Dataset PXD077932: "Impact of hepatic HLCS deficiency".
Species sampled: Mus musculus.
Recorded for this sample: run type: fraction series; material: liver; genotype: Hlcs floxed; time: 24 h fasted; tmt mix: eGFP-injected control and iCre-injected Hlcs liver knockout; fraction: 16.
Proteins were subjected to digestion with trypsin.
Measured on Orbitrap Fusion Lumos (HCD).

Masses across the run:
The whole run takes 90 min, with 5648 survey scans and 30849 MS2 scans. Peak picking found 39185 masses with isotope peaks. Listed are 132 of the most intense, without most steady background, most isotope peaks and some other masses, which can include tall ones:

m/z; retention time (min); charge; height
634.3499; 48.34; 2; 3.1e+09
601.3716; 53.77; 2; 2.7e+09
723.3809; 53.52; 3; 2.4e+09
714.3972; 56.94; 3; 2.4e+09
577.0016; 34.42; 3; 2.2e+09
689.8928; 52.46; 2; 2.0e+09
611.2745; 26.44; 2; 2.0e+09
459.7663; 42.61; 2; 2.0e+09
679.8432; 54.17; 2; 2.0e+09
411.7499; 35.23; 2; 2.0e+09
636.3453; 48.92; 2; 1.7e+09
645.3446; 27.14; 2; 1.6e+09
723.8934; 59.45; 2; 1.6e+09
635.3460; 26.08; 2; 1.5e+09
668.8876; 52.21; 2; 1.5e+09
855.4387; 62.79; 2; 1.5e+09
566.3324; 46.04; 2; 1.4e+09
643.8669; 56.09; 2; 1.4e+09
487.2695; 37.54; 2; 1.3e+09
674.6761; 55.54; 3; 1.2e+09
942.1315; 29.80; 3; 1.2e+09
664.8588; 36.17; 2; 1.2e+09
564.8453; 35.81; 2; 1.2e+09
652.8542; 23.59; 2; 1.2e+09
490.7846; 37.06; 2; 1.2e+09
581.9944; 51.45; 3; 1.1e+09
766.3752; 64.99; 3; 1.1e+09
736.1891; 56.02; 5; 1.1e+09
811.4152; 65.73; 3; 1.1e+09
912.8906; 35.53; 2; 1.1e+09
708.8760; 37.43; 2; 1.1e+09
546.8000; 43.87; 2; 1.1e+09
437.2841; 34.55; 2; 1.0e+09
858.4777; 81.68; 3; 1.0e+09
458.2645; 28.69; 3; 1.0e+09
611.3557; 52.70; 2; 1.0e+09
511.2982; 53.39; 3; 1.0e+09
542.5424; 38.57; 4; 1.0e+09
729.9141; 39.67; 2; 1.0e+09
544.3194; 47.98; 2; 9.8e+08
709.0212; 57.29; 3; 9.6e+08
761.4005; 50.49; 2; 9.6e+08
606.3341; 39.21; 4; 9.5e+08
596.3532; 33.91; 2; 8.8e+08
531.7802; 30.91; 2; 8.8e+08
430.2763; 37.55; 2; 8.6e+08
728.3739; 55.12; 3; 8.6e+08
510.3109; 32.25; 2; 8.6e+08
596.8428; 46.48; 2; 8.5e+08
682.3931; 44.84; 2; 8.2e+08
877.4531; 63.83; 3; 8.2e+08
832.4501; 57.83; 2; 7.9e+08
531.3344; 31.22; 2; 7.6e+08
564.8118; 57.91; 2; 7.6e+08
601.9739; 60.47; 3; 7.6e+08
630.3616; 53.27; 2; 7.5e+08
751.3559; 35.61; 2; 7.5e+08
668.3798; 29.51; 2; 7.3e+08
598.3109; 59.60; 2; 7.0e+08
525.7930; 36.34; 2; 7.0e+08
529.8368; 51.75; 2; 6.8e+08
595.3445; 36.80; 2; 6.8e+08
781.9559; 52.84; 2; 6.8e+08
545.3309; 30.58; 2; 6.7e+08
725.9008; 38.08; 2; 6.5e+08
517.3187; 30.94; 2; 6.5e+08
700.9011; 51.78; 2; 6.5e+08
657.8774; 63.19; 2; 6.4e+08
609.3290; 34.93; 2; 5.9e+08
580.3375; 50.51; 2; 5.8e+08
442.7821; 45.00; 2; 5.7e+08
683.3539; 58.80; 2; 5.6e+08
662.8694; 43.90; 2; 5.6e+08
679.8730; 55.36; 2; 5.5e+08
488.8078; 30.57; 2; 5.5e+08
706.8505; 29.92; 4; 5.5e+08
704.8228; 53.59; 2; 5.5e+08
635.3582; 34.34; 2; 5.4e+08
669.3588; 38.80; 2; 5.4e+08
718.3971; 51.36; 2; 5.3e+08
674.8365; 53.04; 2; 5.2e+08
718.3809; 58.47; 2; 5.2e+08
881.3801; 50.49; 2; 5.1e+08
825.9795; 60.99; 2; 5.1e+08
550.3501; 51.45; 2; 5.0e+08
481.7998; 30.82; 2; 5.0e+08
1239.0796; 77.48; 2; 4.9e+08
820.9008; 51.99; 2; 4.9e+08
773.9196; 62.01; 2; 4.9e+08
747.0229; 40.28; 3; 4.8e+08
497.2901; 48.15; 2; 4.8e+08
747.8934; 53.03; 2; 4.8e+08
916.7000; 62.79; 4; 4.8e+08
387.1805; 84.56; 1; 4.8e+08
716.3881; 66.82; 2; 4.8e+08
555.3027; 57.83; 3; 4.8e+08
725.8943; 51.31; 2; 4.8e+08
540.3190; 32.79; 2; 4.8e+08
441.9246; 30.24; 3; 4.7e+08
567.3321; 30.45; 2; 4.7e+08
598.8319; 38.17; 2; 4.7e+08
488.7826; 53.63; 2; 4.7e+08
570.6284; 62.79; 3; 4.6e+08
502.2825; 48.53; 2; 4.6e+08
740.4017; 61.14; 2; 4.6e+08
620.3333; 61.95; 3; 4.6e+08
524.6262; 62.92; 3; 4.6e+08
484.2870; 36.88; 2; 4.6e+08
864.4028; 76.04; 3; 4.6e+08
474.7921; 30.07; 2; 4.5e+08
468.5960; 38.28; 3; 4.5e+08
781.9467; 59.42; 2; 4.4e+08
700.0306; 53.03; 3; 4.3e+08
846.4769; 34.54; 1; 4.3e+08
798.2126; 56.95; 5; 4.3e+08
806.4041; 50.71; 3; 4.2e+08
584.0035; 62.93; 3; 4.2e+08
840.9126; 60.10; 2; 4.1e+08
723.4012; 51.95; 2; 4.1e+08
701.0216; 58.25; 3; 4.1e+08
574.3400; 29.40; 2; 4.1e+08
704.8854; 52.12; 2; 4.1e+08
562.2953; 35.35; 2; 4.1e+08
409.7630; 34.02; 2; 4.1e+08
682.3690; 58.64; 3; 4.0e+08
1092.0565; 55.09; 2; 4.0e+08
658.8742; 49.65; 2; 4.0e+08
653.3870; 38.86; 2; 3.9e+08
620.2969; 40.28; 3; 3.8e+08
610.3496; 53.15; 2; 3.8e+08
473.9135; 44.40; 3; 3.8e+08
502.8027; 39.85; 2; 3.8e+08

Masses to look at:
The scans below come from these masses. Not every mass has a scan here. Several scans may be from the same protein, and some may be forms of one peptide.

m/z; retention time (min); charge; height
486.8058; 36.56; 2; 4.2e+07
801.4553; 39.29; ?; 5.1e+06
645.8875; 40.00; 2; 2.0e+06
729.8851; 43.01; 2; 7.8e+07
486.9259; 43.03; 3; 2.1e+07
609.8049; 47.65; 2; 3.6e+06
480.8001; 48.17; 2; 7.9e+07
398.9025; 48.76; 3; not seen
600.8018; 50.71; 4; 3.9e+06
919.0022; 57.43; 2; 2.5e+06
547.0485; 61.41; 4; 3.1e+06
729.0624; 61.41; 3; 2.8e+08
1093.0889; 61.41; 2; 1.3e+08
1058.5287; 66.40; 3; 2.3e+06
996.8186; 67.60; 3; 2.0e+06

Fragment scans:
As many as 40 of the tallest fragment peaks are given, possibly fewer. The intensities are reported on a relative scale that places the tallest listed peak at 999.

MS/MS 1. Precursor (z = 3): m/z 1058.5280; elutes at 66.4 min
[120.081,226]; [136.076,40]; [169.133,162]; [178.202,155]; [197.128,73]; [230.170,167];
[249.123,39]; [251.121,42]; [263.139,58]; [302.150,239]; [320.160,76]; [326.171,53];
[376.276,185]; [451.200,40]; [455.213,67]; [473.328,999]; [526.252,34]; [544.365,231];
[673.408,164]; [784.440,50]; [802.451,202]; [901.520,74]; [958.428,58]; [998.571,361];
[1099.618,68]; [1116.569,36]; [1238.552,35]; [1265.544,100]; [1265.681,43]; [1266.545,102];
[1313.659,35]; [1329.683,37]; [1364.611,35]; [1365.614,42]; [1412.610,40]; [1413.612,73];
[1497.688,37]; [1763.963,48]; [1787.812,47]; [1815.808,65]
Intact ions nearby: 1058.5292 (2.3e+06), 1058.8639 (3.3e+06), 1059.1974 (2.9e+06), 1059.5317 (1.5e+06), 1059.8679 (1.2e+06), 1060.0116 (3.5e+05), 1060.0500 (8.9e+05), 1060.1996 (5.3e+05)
Fragment annotation: 120.081 is immonium F, 136.076 is immonium Y, 169.133 is int. PV-CO, 197.128 is int. PV, 230.170 is whole tag, 249.123 is int. TF, 302.150 is b3-H2O+, 320.160 is b3+, 326.171 is int. PVE, 376.276 is y1+, 451.200 is b4+, 455.213 is int. PVEE, 473.328 is y2+, 526.252 is int. PVEEA, 544.365 is y3+, 673.408 is y4+, 784.440 is y5-H2O+, 802.451 is y5+, 901.520 is y6+, 998.571 is y7+, 1099.618 is y8+
Possible identities:
* ATFMVGSYGPRPEEYEFLTPVEEAPK(tmt) (90%)
From: Rho GDP-dissociation inhibitor 2 (Arhgdib, Q61599)

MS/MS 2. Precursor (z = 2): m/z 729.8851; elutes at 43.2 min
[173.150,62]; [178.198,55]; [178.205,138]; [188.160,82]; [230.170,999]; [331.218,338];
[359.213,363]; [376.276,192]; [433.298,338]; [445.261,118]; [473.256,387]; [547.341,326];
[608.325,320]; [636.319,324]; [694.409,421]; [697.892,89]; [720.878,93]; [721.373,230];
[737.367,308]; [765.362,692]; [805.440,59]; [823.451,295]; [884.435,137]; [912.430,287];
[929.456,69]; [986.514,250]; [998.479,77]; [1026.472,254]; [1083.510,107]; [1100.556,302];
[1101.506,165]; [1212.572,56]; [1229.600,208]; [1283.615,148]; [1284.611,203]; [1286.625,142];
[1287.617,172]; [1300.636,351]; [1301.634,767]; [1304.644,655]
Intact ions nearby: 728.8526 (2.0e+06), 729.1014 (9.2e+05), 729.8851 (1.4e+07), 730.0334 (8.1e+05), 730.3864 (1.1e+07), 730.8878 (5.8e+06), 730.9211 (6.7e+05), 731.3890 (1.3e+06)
Fragment annotation: 230.170 is whole tag, 331.218 is a1+, 359.213 is b1+, 376.276 is y1+, 433.298 is y2+, 445.261 is a2+, 473.256 is b2+, 547.341 is y3+, 608.325 is a3+, 636.319 is b3+, 694.409 is y4+, 720.878 is p-H2O++, 721.373 is p-NH3++, 737.367 is a4+, 765.362 is b4+, 805.440 is y5-H2O+, 823.451 is y5+, 884.435 is a5+, 912.430 is b5+, 986.514 is y6+, 998.479 is a6+, 1026.472 is b6+, 1100.556 is y7+
Possible identities:
* (tmt)-ENYEFNGK(tmt) (99%)
From: Long-chain fatty acid transport protein 2 (Slc27a2, O35488)

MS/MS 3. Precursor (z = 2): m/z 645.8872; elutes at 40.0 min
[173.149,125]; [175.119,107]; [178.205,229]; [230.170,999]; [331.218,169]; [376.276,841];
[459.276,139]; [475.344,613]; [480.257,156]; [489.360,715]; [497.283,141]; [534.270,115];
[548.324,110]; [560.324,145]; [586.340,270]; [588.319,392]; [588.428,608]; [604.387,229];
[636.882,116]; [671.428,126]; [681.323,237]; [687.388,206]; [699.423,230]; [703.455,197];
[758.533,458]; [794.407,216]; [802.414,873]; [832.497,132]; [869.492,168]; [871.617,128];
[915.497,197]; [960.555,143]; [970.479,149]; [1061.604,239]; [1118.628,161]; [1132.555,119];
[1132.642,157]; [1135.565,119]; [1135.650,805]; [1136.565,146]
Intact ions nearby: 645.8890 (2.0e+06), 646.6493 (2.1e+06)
Fragment annotation: 230.170 is whole tag, 331.218 is b1+, 376.276 is y1+, 459.276 is b2+, 489.360 is y2+, 560.324 is a3+, 588.319 is b3+, 604.387 is y3+, 636.882 is p-H2O++, 687.388 is b4+, 703.455 is y4+, 802.414 is b5+, 832.497 is y5+, 915.497 is b6+, 960.555 is y6+
Possible identities:
* (tmt)-TQEVDLK(tmt) (99%)
From: Collagen alpha-1(XIV) chain (Col14a1, Q80X19)

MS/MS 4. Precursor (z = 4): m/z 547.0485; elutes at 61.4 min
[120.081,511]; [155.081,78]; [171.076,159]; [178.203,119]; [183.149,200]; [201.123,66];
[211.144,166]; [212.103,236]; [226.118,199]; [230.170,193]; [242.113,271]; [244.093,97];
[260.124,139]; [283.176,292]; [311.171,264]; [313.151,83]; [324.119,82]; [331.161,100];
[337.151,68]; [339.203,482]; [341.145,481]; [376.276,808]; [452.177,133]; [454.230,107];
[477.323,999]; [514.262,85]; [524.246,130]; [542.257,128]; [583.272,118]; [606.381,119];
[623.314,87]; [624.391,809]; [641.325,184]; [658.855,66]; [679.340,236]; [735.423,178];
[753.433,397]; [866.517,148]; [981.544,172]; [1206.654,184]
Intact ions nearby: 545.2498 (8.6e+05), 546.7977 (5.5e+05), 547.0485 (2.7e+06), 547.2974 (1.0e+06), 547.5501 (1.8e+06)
Fragment annotation: 120.081 is immonium F, 155.081 is int. PG, 171.076 is b2-H2O+, 183.149 is int. PL-CO, 211.144 is int. PL, 212.103 is int. PGG, 226.118 is int. QP, 230.170 is whole tag, 242.113 is b3-H2O+, 244.093 is int. QD, 260.124 is b3+, 311.171 is int. PGGV, 313.151 is b4-H2O+, 331.161 is b4+, 339.203 is int. PLQ, 341.145 is int. PQD, 376.276 is y1+, 454.230 is int. PQDL, 477.323 is y2+, 514.262 is a7+, 524.246 is b7-H2O+, 542.257 is b7+, 583.272 is int. PQDLE, 606.381 is y3-H2O+, 623.314 is b8-H2O+, 624.391 is y3+, 641.325 is b8+, 658.855 is y9-H2O++, 679.340 is int. PLQPQD, 735.423 is y4-H2O+, 753.433 is y4+, 866.517 is y5+, 981.544 is y6+, 1206.654 is y8+
Possible identities:
* TSAAPGGVPLQPQDLEFTK(tmt) (99%)
From: Cytochrome b-c1 complex subunit 2, mitochondrial (Uqcrc2, Q9DB77)

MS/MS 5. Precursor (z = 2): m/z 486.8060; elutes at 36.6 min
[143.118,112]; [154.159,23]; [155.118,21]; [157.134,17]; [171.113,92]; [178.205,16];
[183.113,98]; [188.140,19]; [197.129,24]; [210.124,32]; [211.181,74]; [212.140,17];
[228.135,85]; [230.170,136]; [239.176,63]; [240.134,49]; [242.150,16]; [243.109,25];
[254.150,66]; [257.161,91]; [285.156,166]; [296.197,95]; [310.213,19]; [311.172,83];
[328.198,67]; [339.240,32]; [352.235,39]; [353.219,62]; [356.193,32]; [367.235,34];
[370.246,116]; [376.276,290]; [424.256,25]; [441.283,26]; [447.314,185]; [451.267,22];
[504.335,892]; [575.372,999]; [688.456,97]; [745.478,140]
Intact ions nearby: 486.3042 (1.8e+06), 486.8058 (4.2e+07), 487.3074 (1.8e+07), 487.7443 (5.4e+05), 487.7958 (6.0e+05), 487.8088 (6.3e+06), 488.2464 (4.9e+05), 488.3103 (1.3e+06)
Fragment annotation: 143.118 is int. GL-CO, 171.113 is int. GL, 210.124 is b3-H2O+, 228.135 is b3+, 230.170 is whole tag, 242.150 is int. GLA, 257.161 is a4+, 285.156 is b4+, 376.276 is y1+, 447.314 is y2+, 451.267 is b6-H2O+, 504.335 is y3+, 575.372 is y4+, 688.456 is y5+, 745.478 is y6+
Possible identities:
* GGLGLAGAK(tmt) (99%)
From: Cytochrome b-c1 complex subunit 2, mitochondrial (Uqcrc2, Q9DB77)

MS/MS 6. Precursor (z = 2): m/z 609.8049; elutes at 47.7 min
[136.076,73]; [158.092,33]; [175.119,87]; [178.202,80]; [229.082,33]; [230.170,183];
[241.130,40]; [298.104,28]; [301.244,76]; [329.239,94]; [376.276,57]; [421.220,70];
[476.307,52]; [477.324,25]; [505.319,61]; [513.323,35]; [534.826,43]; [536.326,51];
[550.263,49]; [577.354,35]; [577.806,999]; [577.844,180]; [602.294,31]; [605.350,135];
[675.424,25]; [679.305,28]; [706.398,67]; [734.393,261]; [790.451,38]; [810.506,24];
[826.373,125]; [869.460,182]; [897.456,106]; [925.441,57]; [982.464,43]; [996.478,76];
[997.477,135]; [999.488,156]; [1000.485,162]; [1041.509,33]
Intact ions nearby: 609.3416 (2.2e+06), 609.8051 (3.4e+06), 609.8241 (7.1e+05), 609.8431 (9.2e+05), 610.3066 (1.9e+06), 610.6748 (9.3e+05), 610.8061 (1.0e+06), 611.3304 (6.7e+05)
Fragment annotation: 136.076 is immonium Y, 158.092 is y1-NH3+, 175.119 is y1+, 230.170 is whole tag, 301.244 is a1+, 329.239 is b1+, 421.220 is y3-CH4SO+, 476.307 is b2+, 550.263 is y4-CH4SO+, 577.354 is a3+, 577.806 is p-CH4SO++, 605.350 is b3+, 679.305 is y5-CH4SO+, 706.398 is a4+, 734.393 is b4+, 826.373 is y6-CH4SO+, 869.460 is a5+, 897.456 is b5+
Possible identities:
* (tmt)-VFEEYM(ox)R (99%)
From: Thioredoxin reductase-like selenoprotein T (Selenot, P62342)

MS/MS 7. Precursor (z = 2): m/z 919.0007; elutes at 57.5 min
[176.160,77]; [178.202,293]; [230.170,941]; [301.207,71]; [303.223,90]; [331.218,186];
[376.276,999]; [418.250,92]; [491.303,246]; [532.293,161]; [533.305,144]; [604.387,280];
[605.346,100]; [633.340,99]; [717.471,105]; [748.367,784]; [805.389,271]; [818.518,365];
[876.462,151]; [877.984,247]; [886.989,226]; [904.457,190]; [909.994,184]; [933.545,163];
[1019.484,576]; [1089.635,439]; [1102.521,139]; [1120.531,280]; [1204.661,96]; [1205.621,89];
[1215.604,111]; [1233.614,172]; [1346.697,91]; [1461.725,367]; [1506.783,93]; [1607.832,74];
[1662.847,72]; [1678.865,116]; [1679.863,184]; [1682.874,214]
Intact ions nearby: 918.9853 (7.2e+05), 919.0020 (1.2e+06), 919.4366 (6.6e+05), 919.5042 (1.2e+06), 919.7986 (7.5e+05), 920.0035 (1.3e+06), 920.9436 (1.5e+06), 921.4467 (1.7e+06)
Fragment annotation: 230.170 is whole tag, 303.223 is a1+, 331.218 is b1+, 376.276 is y1+, 418.250 is b2+, 491.303 is y2+, 532.293 is b3+, 604.387 is y3+, 605.346 is a4+, 633.340 is b4+, 717.471 is y4+, 748.367 is b5+, 805.389 is b6+, 818.518 is y5+, 876.462 is a7+, 904.457 is b7+, 909.994 is p-H2O++, 933.545 is y6+, 1019.484 is b8+, 1089.635 is y8+, 1102.521 is b9-H2O+, 1120.531 is b9+, 1204.661 is y9+, 1205.621 is a10+, 1215.604 is b10-H2O+, 1233.614 is b10+, 1346.697 is b11+, 1461.725 is b12+, 1506.783 is y12+
Possible identities:
* (tmt)-TSNTN(deam)GVDTILDK(tmt) (99%)
From: Long-chain fatty acid transport protein 2 (Slc27a2, O35488)

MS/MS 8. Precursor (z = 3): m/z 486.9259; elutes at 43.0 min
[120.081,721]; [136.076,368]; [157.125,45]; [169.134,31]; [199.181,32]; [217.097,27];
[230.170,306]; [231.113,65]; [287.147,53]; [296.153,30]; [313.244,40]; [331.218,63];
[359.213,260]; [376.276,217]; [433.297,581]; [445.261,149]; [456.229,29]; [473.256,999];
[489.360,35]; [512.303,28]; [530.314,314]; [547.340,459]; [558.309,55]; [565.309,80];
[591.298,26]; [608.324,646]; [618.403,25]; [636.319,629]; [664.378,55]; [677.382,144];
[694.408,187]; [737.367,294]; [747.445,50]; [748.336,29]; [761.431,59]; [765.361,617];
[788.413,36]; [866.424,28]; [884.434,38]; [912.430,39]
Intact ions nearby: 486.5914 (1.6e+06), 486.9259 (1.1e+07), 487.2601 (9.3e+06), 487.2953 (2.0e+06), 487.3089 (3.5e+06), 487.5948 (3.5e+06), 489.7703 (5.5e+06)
Same neutral mass as scan 2, in a different charge state and at about the same time. Shared peaks include scan 2's b2+, b3+, b4+, b5+, y1+, y2+, y3+ and y4+.
Fragment annotation: 120.081 is immonium F, 136.076 is immonium Y, 230.170 is whole tag, 331.218 is a1+, 359.213 is b1+, 376.276 is y1+, 433.297 is y2+, 445.261 is a2+, 456.229 is b2-NH3+, 473.256 is b2+, 530.314 is y3-NH3+, 547.340 is y3+, 608.324 is a3+, 636.319 is b3+, 677.382 is y4-NH3+, 694.408 is y4+, 737.367 is a4+, 748.336 is b4-NH3+, 765.361 is b4+, 884.434 is a5+, 912.430 is b5+
Possible identities:
* (tmt)-ENYEFNGK(tmt) (99%)
From: Long-chain fatty acid transport protein 2 (Slc27a2, O35488)

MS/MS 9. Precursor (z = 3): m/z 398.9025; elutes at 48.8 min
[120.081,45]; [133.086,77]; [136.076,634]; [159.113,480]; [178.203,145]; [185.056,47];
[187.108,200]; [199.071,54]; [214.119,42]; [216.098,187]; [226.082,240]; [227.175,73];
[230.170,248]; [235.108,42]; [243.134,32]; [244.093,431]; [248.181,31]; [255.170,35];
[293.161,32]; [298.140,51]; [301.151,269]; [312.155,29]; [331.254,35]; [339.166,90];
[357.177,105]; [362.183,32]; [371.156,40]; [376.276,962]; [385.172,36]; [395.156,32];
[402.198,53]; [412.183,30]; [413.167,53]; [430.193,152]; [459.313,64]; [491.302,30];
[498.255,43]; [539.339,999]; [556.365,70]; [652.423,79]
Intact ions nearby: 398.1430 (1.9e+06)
Fragment annotation: 136.076 is immonium Y, 159.113 is a2+, 187.108 is b2+, 214.119 is int. VN, 216.098 is int. NE-CO, 226.082 is int. NE-H2O, 227.175 is int. LI, 230.170 is whole tag, 243.134 is int. EL, 244.093 is int. NE, 301.151 is b3+, 339.166 is int. NEL-H2O, 357.177 is int. NEL, 376.276 is y1+, 402.198 is a4+, 412.183 is b4-H2O+, 413.167 is b4-NH3+, 430.193 is b4+, 539.339 is y2+, 652.423 is y3+
Possible identities:
* SVNELIYK(tmt) (99%)
From: Large ribosomal subunit protein uL30 (Rpl7, P14148)

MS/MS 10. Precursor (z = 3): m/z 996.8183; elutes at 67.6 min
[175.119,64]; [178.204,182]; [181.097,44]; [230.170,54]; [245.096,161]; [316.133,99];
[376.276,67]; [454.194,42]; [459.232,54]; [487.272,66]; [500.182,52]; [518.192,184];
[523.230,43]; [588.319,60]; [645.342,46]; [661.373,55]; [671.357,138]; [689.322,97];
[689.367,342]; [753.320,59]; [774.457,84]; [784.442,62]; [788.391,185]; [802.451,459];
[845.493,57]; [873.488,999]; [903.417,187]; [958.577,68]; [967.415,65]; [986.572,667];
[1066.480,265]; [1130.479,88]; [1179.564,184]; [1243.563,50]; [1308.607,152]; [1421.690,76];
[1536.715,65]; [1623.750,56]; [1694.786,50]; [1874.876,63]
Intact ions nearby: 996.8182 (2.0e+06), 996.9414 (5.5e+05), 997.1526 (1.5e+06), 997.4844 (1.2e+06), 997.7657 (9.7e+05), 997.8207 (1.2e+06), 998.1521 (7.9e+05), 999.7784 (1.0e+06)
Fragment annotation: 175.119 is y1+, 230.170 is whole tag, 245.096 is int. PM(ox), 316.133 is int. PM(ox)A, 459.232 is y4-CH4SO+, 487.272 is b3+, 518.192 is int. PM(ox)ASD, 523.230 is y4+, 588.319 is b4+, 661.373 is a5+, 671.357 is b5-H2O+, 689.322 is y6-CH4SO+, 689.367 is b5+, 753.320 is y6+, 774.457 is a6+, 784.442 is b6-H2O+, 788.391 is y7-CH4SO+, 802.451 is b6+, 845.493 is a7+, 873.488 is b7+, 903.417 is y8-CH4SO+, 958.577 is a8+, 967.415 is y8+, 986.572 is b8+, 1066.480 is y9-CH4SO+, 1130.479 is y9+, 1179.564 is y10-CH4SO+, 1243.563 is y10+, 1308.607 is y11-CH4SO+, 1421.690 is y12-CH4SO+, 1536.715 is y13-CH4SO+, 1623.750 is y14-CH4SO+, 1694.786 is y15-CH4SO+
Possible identities:
* (tmt)-GAETTLALPM(ox)ASDLELYDVTENSM(ox)R (99%)
From: Collagen alpha-1(XIV) chain (Col14a1, Q80X19)

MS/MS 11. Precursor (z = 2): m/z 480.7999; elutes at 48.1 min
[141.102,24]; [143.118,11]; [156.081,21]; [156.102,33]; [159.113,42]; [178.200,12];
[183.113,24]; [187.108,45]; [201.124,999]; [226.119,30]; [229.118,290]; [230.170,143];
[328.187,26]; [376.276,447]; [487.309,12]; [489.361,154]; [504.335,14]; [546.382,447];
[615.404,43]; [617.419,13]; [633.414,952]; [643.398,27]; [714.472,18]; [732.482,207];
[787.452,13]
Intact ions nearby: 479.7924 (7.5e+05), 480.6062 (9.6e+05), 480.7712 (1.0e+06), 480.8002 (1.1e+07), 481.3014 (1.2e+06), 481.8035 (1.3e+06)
Fragment annotation: 159.113 is int. VS-CO, 187.108 is int. VS, 201.124 is a2+, 229.118 is b2+, 230.170 is whole tag, 328.187 is b3+, 376.276 is y1+, 489.361 is y2+, 546.382 is y3+, 615.404 is y4-H2O+, 633.414 is y4+, 714.472 is y5-H2O+, 732.482 is y5+
Possible identities:
* DIVSGLK(tmt) (99%)
From: Rho GDP-dissociation inhibitor 2 (Arhgdib, Q61599)

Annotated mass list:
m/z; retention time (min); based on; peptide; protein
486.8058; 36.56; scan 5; GGLGLAGAK(tmt); Uqcrc2
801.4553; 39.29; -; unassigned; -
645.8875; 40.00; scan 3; (tmt)-TQEVDLK(tmt); Col14a1
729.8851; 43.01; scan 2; (tmt)-ENYEFNGK(tmt); Slc27a2
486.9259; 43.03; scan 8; (tmt)-ENYEFNGK(tmt); Slc27a2
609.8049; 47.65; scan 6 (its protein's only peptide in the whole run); (tmt)-VFEEYM(ox)R; Selenot (rests on one peptide)
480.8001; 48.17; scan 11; DIVSGLK(tmt); Arhgdib
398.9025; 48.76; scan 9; SVNELIYK(tmt); Rpl7
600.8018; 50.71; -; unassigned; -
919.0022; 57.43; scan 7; (tmt)-TSNTN(deam)GVDTILDK(tmt); Slc27a2
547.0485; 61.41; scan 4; TSAAPGGVPLQPQDLEFTK(tmt); Uqcrc2
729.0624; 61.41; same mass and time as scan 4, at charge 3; TSAAPGGVPLQPQDLEFTK(tmt); Uqcrc2
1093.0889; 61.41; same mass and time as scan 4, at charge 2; TSAAPGGVPLQPQDLEFTK(tmt); Uqcrc2
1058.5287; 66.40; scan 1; ATFMVGSYGPRPEEYEFLTPVEEAPK(tmt); Arhgdib
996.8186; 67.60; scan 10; (tmt)-GAETTLALPM(ox)ASDLELYDVTENSM(ox)R; Col14a1

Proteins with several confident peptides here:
- Scans 1 and 11: 2 peptides of Rho GDP-dissociation inhibitor 2 (Arhgdib, Q61599). These scans cover residues 117-123 and 138-163 of its 200 residues.
- Scans 2, 7 and 8: 2 peptides of Long-chain fatty acid transport protein 2 (Slc27a2, O35488). These scans cover residues 185-197 and 533-540 of its 620 residues.
- Scans 3 and 10: 2 peptides of Collagen alpha-1(XIV) chain (Col14a1, Q80X19). These scans cover residues 437-461 and 667-673 of its 1797 residues.
- Scans 4 and 5: 2 peptides of Cytochrome b-c1 complex subunit 2, mitochondrial (Uqcrc2, Q9DB77). These scans cover residues 24-42 and 242-250 of its 453 residues.